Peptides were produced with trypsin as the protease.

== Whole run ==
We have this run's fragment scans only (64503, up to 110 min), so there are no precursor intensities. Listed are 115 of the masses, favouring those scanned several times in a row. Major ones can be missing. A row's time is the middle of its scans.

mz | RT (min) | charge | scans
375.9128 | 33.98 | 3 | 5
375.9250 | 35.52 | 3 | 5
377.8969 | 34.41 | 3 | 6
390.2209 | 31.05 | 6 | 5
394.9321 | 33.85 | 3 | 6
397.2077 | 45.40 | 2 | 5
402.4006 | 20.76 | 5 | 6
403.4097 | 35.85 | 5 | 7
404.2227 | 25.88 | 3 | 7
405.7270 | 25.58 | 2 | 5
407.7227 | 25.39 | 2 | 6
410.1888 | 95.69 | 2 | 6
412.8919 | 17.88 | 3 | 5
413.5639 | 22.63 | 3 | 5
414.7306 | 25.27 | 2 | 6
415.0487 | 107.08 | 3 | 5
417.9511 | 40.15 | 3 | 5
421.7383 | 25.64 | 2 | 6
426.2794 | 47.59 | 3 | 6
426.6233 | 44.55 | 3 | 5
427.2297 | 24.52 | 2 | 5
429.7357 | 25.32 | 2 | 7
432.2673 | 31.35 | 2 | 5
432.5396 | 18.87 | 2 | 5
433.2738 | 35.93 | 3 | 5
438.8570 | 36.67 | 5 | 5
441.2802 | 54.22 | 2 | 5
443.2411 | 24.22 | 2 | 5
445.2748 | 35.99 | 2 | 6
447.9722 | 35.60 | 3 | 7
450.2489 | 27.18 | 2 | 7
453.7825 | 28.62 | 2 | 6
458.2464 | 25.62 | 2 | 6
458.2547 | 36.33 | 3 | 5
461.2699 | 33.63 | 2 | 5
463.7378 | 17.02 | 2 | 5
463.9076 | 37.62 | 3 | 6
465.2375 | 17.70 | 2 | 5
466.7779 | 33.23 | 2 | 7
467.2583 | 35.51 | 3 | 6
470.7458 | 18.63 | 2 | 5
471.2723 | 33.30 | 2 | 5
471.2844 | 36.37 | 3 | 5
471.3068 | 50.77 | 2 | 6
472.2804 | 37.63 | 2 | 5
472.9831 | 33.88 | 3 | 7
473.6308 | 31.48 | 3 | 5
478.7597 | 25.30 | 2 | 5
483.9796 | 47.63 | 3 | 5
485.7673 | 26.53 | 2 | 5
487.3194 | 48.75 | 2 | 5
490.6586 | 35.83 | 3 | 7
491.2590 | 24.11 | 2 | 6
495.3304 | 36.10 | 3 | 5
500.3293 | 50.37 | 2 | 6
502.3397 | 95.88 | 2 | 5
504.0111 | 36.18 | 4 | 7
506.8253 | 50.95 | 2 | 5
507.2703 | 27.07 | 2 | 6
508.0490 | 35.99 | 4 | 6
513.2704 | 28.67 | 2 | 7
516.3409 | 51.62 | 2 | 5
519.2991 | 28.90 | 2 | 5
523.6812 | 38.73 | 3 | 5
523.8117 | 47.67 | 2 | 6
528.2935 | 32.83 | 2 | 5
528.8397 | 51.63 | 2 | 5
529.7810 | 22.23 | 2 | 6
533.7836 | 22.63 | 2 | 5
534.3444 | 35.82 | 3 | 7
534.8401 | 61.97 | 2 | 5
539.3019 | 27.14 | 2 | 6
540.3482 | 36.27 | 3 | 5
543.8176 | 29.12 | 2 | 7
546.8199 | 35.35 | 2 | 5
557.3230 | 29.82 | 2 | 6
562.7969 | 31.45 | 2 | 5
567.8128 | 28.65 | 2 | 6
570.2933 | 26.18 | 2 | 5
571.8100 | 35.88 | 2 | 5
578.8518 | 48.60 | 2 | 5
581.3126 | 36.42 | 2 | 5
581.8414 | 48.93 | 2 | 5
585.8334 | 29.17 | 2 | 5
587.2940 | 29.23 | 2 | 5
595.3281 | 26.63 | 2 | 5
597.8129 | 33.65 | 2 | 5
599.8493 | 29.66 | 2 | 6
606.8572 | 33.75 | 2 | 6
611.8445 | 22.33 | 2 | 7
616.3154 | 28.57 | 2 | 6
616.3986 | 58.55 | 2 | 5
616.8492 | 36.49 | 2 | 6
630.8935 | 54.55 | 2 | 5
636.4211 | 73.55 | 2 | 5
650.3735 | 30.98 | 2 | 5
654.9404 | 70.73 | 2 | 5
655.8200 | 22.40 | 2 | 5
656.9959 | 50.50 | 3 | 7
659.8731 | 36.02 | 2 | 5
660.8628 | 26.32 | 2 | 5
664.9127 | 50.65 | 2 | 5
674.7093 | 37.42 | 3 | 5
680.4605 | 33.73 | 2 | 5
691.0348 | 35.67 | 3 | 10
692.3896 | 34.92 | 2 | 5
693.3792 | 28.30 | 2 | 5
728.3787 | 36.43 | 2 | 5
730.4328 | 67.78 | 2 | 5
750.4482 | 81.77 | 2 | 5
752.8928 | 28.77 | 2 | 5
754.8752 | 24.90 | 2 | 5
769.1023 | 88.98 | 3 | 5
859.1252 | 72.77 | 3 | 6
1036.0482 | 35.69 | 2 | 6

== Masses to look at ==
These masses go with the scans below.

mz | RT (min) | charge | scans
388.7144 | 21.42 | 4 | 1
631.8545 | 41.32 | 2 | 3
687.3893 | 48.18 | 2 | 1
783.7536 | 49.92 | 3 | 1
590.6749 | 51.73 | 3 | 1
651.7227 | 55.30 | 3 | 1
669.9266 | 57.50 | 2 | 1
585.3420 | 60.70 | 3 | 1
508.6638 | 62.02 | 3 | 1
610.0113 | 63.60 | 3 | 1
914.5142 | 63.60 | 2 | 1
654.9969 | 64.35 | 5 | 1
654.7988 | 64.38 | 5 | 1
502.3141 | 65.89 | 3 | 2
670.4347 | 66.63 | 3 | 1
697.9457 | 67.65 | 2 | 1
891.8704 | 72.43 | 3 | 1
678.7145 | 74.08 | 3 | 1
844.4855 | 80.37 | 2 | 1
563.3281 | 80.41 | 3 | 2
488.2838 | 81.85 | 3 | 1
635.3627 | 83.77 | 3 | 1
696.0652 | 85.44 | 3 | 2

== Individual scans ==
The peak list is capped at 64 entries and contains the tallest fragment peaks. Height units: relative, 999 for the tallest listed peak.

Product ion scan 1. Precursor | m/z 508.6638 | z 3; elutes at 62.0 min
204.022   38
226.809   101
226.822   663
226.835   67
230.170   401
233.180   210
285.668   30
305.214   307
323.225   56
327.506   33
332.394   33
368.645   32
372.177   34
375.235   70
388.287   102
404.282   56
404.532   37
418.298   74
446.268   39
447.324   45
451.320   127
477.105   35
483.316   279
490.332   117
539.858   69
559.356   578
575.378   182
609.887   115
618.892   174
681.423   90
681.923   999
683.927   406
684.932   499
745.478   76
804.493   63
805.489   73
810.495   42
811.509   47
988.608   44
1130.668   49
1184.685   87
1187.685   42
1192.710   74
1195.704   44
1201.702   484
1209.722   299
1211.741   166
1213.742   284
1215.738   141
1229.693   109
Matched peaks:
tag ion	305.21
y(3)	375.24
b(1)	418.30
y(4)	446.27
b(3)++	483.32
b(4)++	539.86
y(5)	559.36
b(5)++	575.38
b(6)-H2O++	609.89
b(6)++	618.89
Putative IDs:
1. [TMTpro]-LK[TMTpro]DIASIR: good

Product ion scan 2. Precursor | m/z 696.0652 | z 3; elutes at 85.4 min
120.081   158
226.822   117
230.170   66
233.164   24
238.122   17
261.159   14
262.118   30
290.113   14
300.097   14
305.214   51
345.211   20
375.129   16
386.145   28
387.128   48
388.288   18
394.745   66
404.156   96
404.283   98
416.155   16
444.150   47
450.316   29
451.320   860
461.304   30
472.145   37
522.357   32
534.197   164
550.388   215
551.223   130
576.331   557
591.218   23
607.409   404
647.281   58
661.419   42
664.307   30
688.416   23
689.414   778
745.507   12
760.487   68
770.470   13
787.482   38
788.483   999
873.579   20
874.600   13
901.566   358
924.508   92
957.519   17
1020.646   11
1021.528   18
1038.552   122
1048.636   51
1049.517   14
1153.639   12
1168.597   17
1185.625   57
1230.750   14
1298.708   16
Matched peaks:
imm. F	120.08
internal-IF-CO	233.16
internal-IF	261.16
internal-FN	262.12
tag ion	305.21
internal-D[Dehydrated]GYG	375.13
b(1)	404.28
internal-FND[Dehydrated]G	416.16
y(1)	451.32
b(2)	461.30
y(2)	550.39
b(3)	576.33
y(3)	607.41
a(4)	661.42
b(4)	689.41
a(5)	760.49
y(4)	770.47
b(5)	788.48
b(6)	901.57
y(6)	924.51
a(7)	1020.65
y(7)-NH3	1021.53
y(7)	1038.55
b(7)	1048.64
y(8)-NH3	1168.60
y(8)	1185.63
y(9)	1298.71
Putative IDs:
1. [TMTpro]-VGDIVIFND[Dehydrated]GYGVK[TMTpro]: good

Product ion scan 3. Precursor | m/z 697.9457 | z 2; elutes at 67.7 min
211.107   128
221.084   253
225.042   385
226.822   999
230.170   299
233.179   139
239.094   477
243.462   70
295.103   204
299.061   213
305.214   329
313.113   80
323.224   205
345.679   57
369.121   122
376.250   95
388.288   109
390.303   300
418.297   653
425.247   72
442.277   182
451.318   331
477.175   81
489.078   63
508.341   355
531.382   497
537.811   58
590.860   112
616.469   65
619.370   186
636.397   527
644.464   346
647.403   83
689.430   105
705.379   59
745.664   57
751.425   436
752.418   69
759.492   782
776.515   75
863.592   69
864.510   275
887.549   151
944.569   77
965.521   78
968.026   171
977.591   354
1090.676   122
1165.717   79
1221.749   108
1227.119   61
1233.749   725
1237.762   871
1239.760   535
Matched peaks:
tag ion	305.21
a(1)	390.30
b(1)	418.30
y(1)	451.32
y(2)	508.34
b(2)	531.38
a(3)	616.47
y(3)-NH3	619.37
y(3)	636.40
b(3)	644.46
prec-NH3++	689.43
y(4)	751.43
b(4)	759.49
y(5)	864.51
b(5)	887.55
b(6)	944.57
y(6)	977.59
Putative IDs:
1. [TMTpro]-LLLDQGK[TMTpro]: firm

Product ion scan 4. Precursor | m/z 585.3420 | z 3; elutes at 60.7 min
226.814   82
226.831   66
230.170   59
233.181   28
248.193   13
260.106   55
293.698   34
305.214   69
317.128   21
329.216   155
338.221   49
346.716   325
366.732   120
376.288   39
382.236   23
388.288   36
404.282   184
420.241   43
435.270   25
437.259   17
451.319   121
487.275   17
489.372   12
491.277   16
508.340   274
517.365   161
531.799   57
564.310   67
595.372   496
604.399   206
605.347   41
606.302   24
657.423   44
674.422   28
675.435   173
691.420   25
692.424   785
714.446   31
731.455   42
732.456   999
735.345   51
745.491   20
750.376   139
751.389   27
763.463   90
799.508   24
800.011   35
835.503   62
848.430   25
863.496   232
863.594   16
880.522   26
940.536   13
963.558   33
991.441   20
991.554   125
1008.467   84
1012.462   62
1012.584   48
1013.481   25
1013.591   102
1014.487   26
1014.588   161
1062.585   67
Matched peaks:
internal-MQ	260.11
tag ion	305.21
internal-GMQ	317.13
y(4)++	346.72
a(1)	376.29
y(5)++	382.24
b(1)	404.28
y(6)-H2O++	437.26
y(1)	451.32
a(2)	489.37
y(2)	508.34
b(2)	517.37
y(3)	595.37
b(3)	604.40
b(4)-H2O	657.42
b(4)	675.44
y(4)	692.42
b(5)-H2O	714.45
b(5)	732.46
y(5)	763.46
a(6)	835.50
b(6)	863.50
a(7)	963.56
b(7)	991.55
b(8)	1062.59
Putative IDs:
1. [TMTpro]-VLSAGMQAPSGK[TMTpro]: firm

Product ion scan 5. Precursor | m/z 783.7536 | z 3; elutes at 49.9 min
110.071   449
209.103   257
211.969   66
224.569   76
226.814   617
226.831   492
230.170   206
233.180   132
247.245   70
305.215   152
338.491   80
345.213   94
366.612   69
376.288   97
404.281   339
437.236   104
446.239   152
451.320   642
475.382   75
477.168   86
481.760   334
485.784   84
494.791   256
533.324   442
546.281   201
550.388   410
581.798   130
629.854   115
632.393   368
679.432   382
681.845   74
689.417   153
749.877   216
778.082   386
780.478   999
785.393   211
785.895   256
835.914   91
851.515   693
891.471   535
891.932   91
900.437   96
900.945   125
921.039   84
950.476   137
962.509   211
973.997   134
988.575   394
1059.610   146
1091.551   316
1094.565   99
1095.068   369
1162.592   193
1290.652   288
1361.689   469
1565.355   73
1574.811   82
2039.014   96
Matched peaks:
imm. H	110.07
internal-AH	209.10
tag ion	305.22
a(1)	376.29
b(1)	404.28
y(1)	451.32
y(6)-H2O++	485.78
y(6)++	494.79
b(2)	533.32
y(2)	550.39
y(9)++	629.85
b(3)	632.39
y(3)	679.43
b(4)	689.42
b(12)++	749.88
prec-NH3+++	778.08
y(4)	780.48
b(13)++	785.39
b(13)++ isotope	785.90
b(14)++	835.91
y(5)	851.52
b(6)	891.47
b(15)-NH3++	891.93
b(15)++	900.44
b(15)++ isotope	900.95
b(7)	962.51
y(6)	988.58
y(7)	1059.61
b(8)	1091.55
b(9)	1162.59
b(10)	1290.65
b(11)	1361.69
Putative IDs:
1. [TMTpro]-VEVGSDAEAQAHATEVK[TMTpro]: firm

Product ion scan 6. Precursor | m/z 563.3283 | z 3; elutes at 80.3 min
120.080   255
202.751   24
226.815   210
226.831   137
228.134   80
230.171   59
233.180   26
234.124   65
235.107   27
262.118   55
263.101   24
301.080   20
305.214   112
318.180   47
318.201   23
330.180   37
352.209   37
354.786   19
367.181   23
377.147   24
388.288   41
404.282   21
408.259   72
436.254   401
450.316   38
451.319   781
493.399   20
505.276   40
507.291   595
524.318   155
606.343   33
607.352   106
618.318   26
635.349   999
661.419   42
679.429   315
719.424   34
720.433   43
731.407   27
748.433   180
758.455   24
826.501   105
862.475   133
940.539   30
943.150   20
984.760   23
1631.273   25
Matched peaks:
imm. F	120.08
internal-LN	228.13
internal-NF-CO	234.12
internal-FD-CO	235.11
internal-NF	262.12
internal-FD	263.10
tag ion	305.21
internal-NFD	377.15
a(1)	408.26
b(1)	436.25
y(1)	451.32
b(2)	507.29
a(3)	607.35
b(3)-NH3	618.32
b(3)	635.35
y(3)-H2O	661.42
y(3)	679.43
a(4)	720.43
b(4)-NH3	731.41
b(4)	748.43
y(4)	826.50
b(5)	862.48
y(5)	940.54
Putative IDs:
1. [TMTpro]-MAQLNFDLK[TMTpro]: firm

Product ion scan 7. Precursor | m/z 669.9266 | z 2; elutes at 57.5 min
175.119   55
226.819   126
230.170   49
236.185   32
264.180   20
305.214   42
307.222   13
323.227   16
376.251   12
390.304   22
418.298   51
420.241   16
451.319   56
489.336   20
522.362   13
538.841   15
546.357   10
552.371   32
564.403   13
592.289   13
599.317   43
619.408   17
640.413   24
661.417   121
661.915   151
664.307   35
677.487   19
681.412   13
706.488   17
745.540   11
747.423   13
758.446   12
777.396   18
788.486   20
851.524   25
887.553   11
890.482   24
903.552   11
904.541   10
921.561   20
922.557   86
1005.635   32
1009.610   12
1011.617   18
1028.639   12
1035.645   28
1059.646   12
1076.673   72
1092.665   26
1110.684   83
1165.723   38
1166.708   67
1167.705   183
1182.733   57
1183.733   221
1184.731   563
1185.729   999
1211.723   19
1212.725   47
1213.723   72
Matched peaks: no assignments
Putative IDs: no confident match

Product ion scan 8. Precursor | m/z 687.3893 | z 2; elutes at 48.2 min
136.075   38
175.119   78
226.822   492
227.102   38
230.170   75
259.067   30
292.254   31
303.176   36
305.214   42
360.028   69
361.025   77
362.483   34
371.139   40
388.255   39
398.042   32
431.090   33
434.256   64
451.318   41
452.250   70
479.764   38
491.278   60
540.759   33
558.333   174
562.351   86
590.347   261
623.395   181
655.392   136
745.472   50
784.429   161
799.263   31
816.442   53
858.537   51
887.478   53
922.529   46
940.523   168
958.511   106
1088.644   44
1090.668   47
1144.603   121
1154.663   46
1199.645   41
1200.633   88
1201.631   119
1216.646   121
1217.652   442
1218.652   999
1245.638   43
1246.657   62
Matched peaks:
y(1)	175.12
y(2)	303.18
tag ion	305.21
b(1)	434.26
b(2)	491.28
y(5)	558.33
a(3)	562.35
b(3)	590.35
y(7)	784.43
b(5)	816.44
b(6)	887.48
y(9)	940.52
b(7)	958.51
b(9)	1199.65
Putative IDs:
1. [TMTpro]-EGVPEAALQR: firm

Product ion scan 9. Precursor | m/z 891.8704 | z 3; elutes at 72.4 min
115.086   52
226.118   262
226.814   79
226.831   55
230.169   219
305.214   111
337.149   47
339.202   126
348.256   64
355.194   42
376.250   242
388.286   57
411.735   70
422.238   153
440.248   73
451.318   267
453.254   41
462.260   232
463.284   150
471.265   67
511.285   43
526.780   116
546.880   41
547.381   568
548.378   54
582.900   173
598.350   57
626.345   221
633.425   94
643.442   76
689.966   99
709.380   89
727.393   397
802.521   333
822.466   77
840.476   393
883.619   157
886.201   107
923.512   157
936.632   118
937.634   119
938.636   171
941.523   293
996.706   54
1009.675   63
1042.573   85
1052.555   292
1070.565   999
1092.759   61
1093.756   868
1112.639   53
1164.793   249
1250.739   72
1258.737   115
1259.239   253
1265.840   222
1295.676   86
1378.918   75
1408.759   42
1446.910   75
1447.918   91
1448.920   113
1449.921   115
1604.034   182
Matched peaks:
internal-PQ	226.12
tag ion	305.21
internal-PQL	339.20
a(1)	348.26
b(1)	376.25
internal-PQLT	440.25
y(1)	451.32
b(2)	463.28
internal-PQLTA	511.29
y(4)++	547.38
y(5)++	582.90
a(3)	598.35
b(3)	626.35
y(6)++	633.43
internal-PLK[TMTpro]	643.44
y(7)++	689.97
b(4)-H2O	709.38
b(4)	727.39
y(9)++	802.52
b(5)-H2O	822.47
b(5)	840.48
y(2)	883.62
prec-NH3+++	886.20
b(6)-H2O	923.51
b(6)	941.52
y(3)	996.71
a(7)	1042.57
b(7)-H2O	1052.56
b(7)	1070.57
y(4)	1093.76
y(5)	1164.79
y(6)	1265.84
b(9)	1295.68
y(7)	1378.92
b(10)	1408.76
y(9)	1604.03
Putative IDs:
1. [TMTpro]-ASYTLTEPQLTAPLK[TMTpro]K[TMTpro]: firm

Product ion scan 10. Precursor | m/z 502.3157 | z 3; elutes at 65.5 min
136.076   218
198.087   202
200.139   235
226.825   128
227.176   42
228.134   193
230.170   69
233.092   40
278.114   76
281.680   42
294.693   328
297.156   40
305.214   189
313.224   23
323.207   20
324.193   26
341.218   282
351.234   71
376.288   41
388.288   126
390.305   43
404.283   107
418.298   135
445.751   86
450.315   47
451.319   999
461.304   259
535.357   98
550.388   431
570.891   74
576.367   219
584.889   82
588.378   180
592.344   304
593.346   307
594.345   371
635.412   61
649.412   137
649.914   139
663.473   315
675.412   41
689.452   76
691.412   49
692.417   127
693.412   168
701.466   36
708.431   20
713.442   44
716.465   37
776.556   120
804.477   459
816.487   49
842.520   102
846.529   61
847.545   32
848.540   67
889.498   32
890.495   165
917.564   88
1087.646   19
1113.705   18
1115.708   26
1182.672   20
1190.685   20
Matched peaks:
y(2)++	294.69
tag ion	305.21
y(3)++	351.23
a(1)	390.31
b(1)	418.30
y(1)	451.32
b(3)	576.37
y(2)	588.38
b(4)	689.45
y(3)	701.47
b(5)	804.48
y(4)	816.49
b(6)	917.56
y(7)	1087.65
Putative IDs:
1. [TMTpro]-LSALDLHK[TMTpro]: firm

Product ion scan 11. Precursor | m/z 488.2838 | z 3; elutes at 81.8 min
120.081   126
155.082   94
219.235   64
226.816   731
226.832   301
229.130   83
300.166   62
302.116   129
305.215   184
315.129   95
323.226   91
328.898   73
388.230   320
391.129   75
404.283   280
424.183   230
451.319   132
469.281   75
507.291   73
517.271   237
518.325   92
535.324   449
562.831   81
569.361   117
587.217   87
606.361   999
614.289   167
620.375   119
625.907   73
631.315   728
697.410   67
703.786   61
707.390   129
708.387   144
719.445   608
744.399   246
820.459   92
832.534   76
Matched peaks:
y(2)-NH3	229.13
y(3)-NH3	300.17
tag ion	305.22
internal-NEA	315.13
y(4)	388.23
b(1)	404.28
y(5)	517.27
b(2)	535.32
b(3)	606.36
y(6)-NH3	614.29
y(6)	631.32
b(4)	719.45
y(7)	744.40
b(5)	832.53
Putative IDs:
1. [TMTpro]-VMALINEAAAR: firm

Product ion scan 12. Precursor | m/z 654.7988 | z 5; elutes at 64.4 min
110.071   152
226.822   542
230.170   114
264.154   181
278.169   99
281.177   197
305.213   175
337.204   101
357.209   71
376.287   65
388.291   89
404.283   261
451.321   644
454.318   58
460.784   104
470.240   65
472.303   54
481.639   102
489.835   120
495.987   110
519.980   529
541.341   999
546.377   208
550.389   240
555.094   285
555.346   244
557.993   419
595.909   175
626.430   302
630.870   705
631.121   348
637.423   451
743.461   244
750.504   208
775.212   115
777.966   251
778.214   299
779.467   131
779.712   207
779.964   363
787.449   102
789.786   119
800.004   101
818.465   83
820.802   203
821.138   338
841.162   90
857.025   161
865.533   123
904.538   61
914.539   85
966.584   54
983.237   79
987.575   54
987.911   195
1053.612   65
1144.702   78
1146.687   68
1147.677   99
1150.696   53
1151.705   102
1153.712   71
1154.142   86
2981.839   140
Matched peaks:
imm. H	110.07
tag ion	305.21
a(1)	376.29
b(1)	404.28
y(1)	451.32
b(3)++	454.32
b(8)+++	481.64
b(4)++	489.84
b(9)+++	519.98
b(5)++	546.38
y(2)	550.39
b(10)+++	557.99
b(6)++	595.91
y(3)	637.42
y(8)++	743.46
y(4)	750.50
b(9)++	779.47
y(9)++	800.00
y(10)++	857.03
y(5)	865.53
y(11)++	914.54
y(6)	966.58
y(7)	1053.61
Putative IDs:
1. [TMTpro]-VK[TMTpro]AALVDHDNIK[TMTpro]STDISVK[TMTpro]: firm

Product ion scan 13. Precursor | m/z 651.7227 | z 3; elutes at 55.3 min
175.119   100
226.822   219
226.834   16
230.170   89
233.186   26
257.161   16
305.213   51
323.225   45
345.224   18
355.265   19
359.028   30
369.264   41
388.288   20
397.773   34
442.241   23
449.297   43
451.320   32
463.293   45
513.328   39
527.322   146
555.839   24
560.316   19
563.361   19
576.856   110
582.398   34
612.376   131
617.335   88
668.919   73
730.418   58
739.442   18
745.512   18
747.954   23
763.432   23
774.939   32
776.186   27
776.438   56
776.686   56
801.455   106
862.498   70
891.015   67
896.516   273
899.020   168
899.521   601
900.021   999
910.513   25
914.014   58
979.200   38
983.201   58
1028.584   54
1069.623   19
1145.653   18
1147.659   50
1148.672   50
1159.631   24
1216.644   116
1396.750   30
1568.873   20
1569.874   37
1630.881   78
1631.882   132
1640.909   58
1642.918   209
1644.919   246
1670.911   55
Matched peaks:
y(1)	175.12
y(2)-NH3	257.16
tag ion	305.21
y(3)	345.22
b(1)++	369.26
b(2)++	397.77
y(4)-NH3	442.24
b(3)++	463.29
b(4)++	527.32
y(5)	560.32
b(5)++	576.86
b(6)++	612.38
y(6)	617.34
b(7)++	668.92
y(7)	730.42
b(9)-NH3++	739.44
b(9)++	747.95
y(8)	801.46
y(10)	1028.58
y(11)	1159.63
y(12)	1216.64
Putative IDs:
1. [TMTpro]-K[TMTpro]GMQVALGTNAVR: firm

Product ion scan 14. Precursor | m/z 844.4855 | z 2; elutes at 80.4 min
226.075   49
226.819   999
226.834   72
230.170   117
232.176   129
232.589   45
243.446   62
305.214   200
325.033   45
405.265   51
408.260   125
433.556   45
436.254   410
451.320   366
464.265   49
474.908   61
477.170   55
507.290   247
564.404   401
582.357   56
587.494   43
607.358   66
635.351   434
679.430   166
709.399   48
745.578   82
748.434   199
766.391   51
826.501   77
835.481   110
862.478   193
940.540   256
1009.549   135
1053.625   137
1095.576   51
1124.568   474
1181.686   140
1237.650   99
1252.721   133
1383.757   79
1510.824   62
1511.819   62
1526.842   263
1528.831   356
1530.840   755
Same neutral mass as scan 6, at another charge and at about the same time. Shared peaks include scan 6's b(2), b(3), b(4), b(5), y(1), y(3), y(4) and y(5).
Matched peaks:
tag ion	305.21
a(1)	408.26
b(1)	436.25
y(1)	451.32
b(2)	507.29
y(2)	564.40
a(3)	607.36
b(3)	635.35
y(3)	679.43
b(4)	748.43
y(4)	826.50
prec-H2O++	835.48
b(5)	862.48
y(5)	940.54
b(6)	1009.55
y(6)	1053.63
b(7)	1124.57
y(7)	1181.69
b(8)	1237.65
y(8)	1252.72
Putative IDs:
1. [TMTpro]-MAQLNFDLK[TMTpro]: firm

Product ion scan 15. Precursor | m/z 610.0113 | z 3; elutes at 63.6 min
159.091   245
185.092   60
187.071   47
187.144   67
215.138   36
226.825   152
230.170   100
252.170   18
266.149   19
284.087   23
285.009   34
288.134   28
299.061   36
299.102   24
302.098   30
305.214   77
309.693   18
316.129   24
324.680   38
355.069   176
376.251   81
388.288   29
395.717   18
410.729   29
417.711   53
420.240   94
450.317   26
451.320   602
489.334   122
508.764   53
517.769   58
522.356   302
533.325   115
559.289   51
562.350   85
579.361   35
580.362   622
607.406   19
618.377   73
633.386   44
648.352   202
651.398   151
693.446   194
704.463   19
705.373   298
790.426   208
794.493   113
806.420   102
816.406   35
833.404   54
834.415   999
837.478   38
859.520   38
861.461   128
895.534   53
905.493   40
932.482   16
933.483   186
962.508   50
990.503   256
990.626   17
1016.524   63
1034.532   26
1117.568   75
Matched peaks:
internal-GE	187.07
internal-TL-CO	187.14
internal-TL	215.14
internal-DGE-H2O	284.09
internal-DGE	302.10
tag ion	305.21
b(1)	420.24
y(1)	451.32
b(2)	533.33
y(2)-H2O	562.35
y(2)	580.36
b(3)	648.35
y(3)	693.45
b(4)	705.37
y(4)	794.49
a(5)	806.42
b(5)-H2O	816.41
b(5)	834.42
y(5)	895.53
a(6)	905.49
b(6)	933.48
b(7)-H2O	1016.52
b(7)	1034.53
b(8)-H2O	1117.57
Putative IDs:
1. [TMTpro]-DIDGEVTTLEK[TMTpro]: firm
Likely also present: [TMTpro]-ALEGDAEWEAK[TMTpro], 3+, precursor 609.66. Ions: b(2) 489.33, y(2) 522.36, b(3) 618.38, y(3) 651.40, b(5) 790.43, y(4) 837.48, b(6) 861.46, b(7) 990.50

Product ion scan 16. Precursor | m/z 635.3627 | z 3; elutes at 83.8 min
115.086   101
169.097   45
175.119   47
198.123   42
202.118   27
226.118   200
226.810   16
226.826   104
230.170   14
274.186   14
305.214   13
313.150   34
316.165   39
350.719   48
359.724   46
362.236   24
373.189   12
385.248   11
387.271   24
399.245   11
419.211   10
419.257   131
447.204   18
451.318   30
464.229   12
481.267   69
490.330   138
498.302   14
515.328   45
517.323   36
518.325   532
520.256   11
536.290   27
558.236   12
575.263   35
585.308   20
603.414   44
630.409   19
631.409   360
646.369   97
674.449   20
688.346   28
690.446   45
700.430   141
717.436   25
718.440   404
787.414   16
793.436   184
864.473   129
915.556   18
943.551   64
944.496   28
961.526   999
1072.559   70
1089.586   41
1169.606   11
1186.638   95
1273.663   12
Matched peaks:
internal-PA	169.10
y(1)	175.12
internal-PQ-CO	198.12
internal-PQ	226.12
y(2)	274.19
tag ion	305.21
internal-SPQ	313.15
internal-PAF	316.17
b(1)	362.24
internal-MQL	373.19
y(3)	387.27
b(2)	419.26
internal-PAFM	447.20
y(8)++	481.27
a(3)	490.33
y(4)-NH3	498.30
y(4)	515.33
b(3)	518.33
internal-FMQL	520.26
internal-PAFMQ	575.26
y(10)-NH3++	585.31
a(4)	603.41
b(4)	631.41
y(5)	646.37
internal-PAFMQL	688.35
a(5)	690.45
b(5)-H2O	700.43
b(5)	718.44
y(6)	793.44
y(7)	864.47
a(7)	915.56
b(7)	943.55
y(8)-NH3	944.50
y(8)	961.53
y(9)-NH3	1072.56
y(9)	1089.59
y(10)-NH3	1169.61
y(10)	1186.64
y(11)	1273.66
Putative IDs:
1. [TMTpro]-GGVISPQPAFMQLVR: firm

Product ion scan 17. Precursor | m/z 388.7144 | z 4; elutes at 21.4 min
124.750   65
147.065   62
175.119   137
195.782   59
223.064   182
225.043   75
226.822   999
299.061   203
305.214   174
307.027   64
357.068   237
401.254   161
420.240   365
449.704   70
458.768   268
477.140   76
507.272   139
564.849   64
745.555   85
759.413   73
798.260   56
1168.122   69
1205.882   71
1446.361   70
Matched peaks:
y(1)	175.12
tag ion	305.21
y(4)++	401.25
b(1)	420.24
y(5)++	458.77
b(2)	507.27
Putative IDs:
1. [TMTpro]-DSEDGK[TMTpro]HR: good

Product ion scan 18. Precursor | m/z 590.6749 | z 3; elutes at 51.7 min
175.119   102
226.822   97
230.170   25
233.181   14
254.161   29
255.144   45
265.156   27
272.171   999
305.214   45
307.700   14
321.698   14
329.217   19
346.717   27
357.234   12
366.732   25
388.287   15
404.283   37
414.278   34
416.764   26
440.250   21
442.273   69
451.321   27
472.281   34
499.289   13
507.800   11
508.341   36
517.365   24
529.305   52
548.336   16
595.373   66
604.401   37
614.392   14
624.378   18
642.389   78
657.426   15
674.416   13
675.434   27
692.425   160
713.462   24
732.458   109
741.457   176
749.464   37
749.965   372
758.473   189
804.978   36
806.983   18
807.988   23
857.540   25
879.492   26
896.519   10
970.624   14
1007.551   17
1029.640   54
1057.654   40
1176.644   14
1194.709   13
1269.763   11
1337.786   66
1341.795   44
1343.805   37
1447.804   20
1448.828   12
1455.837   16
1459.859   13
Compared with scan 4, this peptide measures about 16.00 Da heavier. Recurring here: scan 4's b(3), b(4), b(5), y(1), y(2), y(3), y(4) and y(4)++. Shifted by that mass: that scan's b(6) to 879.49, b(7) to 1007.55.
Matched peaks:
tag ion	305.21
y(4)++	346.72
b(1)	404.28
y(1)	451.32
y(2)	508.34
b(2)	517.37
y(3)	595.37
b(3)	604.40
b(4)-H2O	657.43
y(4)-H2O	674.42
b(4)	675.43
y(4)	692.43
b(5)	732.46
b(6)	879.49
b(7)	1007.55
Putative IDs:
1. [TMTpro]-VLSAGM[Oxidation]QAPSGK[TMTpro]: firm

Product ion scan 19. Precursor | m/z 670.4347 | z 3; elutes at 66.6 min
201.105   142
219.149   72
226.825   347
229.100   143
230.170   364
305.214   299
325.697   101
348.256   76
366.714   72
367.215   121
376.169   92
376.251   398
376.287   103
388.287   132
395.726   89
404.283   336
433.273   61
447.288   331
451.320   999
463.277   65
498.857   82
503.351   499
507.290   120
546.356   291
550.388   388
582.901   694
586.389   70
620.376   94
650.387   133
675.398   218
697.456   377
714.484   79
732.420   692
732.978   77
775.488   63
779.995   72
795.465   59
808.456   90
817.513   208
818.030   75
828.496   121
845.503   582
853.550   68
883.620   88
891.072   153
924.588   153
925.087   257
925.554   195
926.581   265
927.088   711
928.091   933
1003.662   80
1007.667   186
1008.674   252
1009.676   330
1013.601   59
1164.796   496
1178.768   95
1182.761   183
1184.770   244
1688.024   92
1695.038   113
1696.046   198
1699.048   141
Matched peaks:
tag ion	305.21
a(1)	348.26
b(1)	376.25
b(2)	447.29
y(1)	451.32
y(3)++	498.86
b(3)	546.36
y(5)++	582.90
b(4)	675.40
internal-PALK[TMTpro]	714.48
b(5)	732.42
b(10)++	780.00
a(6)	817.51
b(6)	845.50
y(2)	883.62
b(8)	1013.60
y(5)	1164.80
Putative IDs:
1. [TMTpro]-AAVEGIPALK[TMTpro]K[TMTpro]: firm
Likely also present: [TMTpro]-VVM[Oxidation]TGPSK[TMTpro]DNTPMFVK[TMTpro], 4+, precursor 670.63. Ions: b(2) 503.35, y(2) 550.39, b(3) 650.39, y(3) 697.46, b(5) 808.46, y(4) 828.50, y(5) 925.55

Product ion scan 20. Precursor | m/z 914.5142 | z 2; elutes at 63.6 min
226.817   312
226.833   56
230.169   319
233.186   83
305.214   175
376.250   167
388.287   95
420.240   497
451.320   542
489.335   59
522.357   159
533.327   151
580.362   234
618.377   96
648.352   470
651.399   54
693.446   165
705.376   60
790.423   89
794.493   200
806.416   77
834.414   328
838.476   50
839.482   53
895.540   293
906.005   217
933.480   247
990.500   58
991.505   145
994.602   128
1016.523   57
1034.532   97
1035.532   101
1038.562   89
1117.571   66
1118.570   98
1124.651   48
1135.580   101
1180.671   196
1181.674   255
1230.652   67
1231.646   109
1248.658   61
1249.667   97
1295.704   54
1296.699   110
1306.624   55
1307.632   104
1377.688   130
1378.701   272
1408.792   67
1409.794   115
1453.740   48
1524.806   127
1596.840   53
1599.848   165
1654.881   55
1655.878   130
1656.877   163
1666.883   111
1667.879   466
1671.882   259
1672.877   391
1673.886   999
Same neutral mass as scan 15, in a different charge state and at about the same time. Shared peaks include scan 15's b(5), b(6), b(7), y(1), y(2), y(3), y(4) and y(5).
Matched peaks:
tag ion	305.21
b(1)	420.24
y(1)	451.32
b(2)	533.33
y(2)	580.36
b(3)	648.35
y(3)	693.45
b(4)	705.38
y(4)	794.49
a(5)	806.42
b(5)	834.41
y(5)	895.54
prec-NH3++	906.01
b(6)	933.48
y(6)	994.60
b(7)-H2O	1016.52
b(7)	1034.53
b(7) isotope	1035.53
b(8)-H2O	1117.57
b(8)	1135.58
y(8)	1180.67
y(8) isotope	1181.67
b(9)-H2O	1230.65
b(9)	1248.66
y(9)	1295.70
y(10)	1408.79
Putative IDs:
1. [TMTpro]-DIDGEVTTLEK[TMTpro]: firm
Likely also present: [TMTpro]-ALEGDAEWEAK[TMTpro], 2+, precursor 913.99. Ions: b(2) 489.34, y(2) 522.36, b(3) 618.38, y(3) 651.40, b(5) 790.42, b(7) 990.50

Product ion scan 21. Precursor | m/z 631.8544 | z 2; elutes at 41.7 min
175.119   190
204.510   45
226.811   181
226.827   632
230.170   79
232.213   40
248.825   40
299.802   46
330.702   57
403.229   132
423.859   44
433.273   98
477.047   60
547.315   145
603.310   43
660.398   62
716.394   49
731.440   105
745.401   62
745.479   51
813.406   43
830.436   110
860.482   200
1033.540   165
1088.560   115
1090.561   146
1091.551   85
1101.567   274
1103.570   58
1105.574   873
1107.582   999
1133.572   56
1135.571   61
Matched peaks:
y(1)	175.12
y(3)	403.23
b(1)	433.27
b(2)	547.32
y(5)	603.31
b(3)	660.40
y(6)	716.39
b(4)	731.44
y(7)-NH3	813.41
y(7)	830.44
b(5)	860.48
Putative IDs:
1. [TMTpro]-QNLAQ[Deamidated]VER: firm

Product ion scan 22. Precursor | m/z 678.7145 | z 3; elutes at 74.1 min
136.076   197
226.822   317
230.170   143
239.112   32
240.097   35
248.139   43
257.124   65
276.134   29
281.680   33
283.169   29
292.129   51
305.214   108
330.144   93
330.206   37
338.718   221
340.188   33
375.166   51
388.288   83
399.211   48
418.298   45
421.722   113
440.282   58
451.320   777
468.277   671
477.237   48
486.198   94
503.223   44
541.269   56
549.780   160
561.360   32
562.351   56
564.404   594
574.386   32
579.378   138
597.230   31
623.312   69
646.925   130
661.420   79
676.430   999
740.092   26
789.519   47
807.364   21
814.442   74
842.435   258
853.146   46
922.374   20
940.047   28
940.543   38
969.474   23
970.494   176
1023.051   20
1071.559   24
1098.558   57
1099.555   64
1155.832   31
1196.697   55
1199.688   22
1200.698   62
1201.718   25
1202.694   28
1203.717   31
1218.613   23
Matched peaks:
imm. Y	136.08
internal-QF-CO	248.14
internal-QQ	257.12
internal-QF	276.13
y(2)-NH3++	281.68
internal-YQ	292.13
tag ion	305.21
y(3)-NH3++	330.21
y(3)++	338.72
internal-PNY	375.17
a(1)	440.28
y(1)	451.32
b(1)	468.28
internal-PNYQ	503.22
y(2)-NH3	562.35
y(2)	579.38
y(3)	676.43
y(4)	789.52
a(4)	814.44
b(4)	842.44
b(5)	970.49
b(6)	1098.56
b(6) isotope	1099.56
Putative IDs:
1. [TMTpro]-YPNYQQFIPQK[TMTpro]: firm

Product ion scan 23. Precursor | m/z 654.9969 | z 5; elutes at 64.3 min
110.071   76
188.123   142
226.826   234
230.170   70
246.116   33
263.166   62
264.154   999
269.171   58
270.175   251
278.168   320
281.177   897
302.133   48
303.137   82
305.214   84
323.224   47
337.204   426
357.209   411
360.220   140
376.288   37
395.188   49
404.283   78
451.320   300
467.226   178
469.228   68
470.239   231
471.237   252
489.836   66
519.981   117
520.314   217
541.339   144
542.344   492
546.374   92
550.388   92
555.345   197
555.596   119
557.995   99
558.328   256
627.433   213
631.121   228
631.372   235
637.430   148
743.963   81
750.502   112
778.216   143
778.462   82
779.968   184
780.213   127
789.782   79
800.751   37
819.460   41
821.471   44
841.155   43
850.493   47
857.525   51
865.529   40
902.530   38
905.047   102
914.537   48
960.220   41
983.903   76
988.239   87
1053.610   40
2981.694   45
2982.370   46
Matched peaks:
imm. H	110.07
tag ion	305.21
a(1)	376.29
b(1)	404.28
y(1)	451.32
b(4)++	489.84
b(9)+++	519.98
b(9)+++ isotope	520.31
b(5)++	546.37
y(2)	550.39
b(10)+++	558.00
b(10)+++ isotope	558.33
y(4)	750.50
y(5)	865.53
y(11)++	914.54
y(7)	1053.61
Putative IDs:
1. [TMTpro]-VK[TMTpro]AALVDHDNIK[TMTpro]STDISVK[TMTpro] as its M+1 isotope: good

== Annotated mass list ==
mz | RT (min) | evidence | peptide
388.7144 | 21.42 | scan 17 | [TMTpro]-DSEDGK[TMTpro]HR
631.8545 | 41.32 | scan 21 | [TMTpro]-QNLAQ[Deamidated]VER
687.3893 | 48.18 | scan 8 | [TMTpro]-EGVPEAALQR
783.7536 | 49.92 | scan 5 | [TMTpro]-VEVGSDAEAQAHATEVK[TMTpro]
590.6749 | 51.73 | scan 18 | [TMTpro]-VLSAGM[Oxidation]QAPSGK[TMTpro]
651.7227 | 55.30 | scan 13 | [TMTpro]-K[TMTpro]GMQVALGTNAVR
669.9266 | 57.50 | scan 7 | unknown
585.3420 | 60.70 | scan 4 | [TMTpro]-VLSAGMQAPSGK[TMTpro]
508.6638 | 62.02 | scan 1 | [TMTpro]-LK[TMTpro]DIASIR
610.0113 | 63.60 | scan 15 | [TMTpro]-DIDGEVTTLEK[TMTpro]
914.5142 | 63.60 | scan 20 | [TMTpro]-DIDGEVTTLEK[TMTpro]
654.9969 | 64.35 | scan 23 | [TMTpro]-VK[TMTpro]AALVDHDNIK[TMTpro]STDISVK[TMTpro] as its M+1 isotope
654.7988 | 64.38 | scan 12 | [TMTpro]-VK[TMTpro]AALVDHDNIK[TMTpro]STDISVK[TMTpro]
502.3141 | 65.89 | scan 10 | [TMTpro]-LSALDLHK[TMTpro]
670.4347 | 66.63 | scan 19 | [TMTpro]-AAVEGIPALK[TMTpro]K[TMTpro]
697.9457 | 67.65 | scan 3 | [TMTpro]-LLLDQGK[TMTpro]
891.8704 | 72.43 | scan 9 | [TMTpro]-ASYTLTEPQLTAPLK[TMTpro]K[TMTpro]
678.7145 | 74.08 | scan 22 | [TMTpro]-YPNYQQFIPQK[TMTpro]
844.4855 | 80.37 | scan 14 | [TMTpro]-MAQLNFDLK[TMTpro]
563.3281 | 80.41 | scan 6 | [TMTpro]-MAQLNFDLK[TMTpro]
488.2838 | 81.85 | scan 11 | [TMTpro]-VMALINEAAAR
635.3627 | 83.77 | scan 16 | [TMTpro]-GGVISPQPAFMQLVR
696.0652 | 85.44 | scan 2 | [TMTpro]-VGDIVIFND[Dehydrated]GYGVK[TMTpro]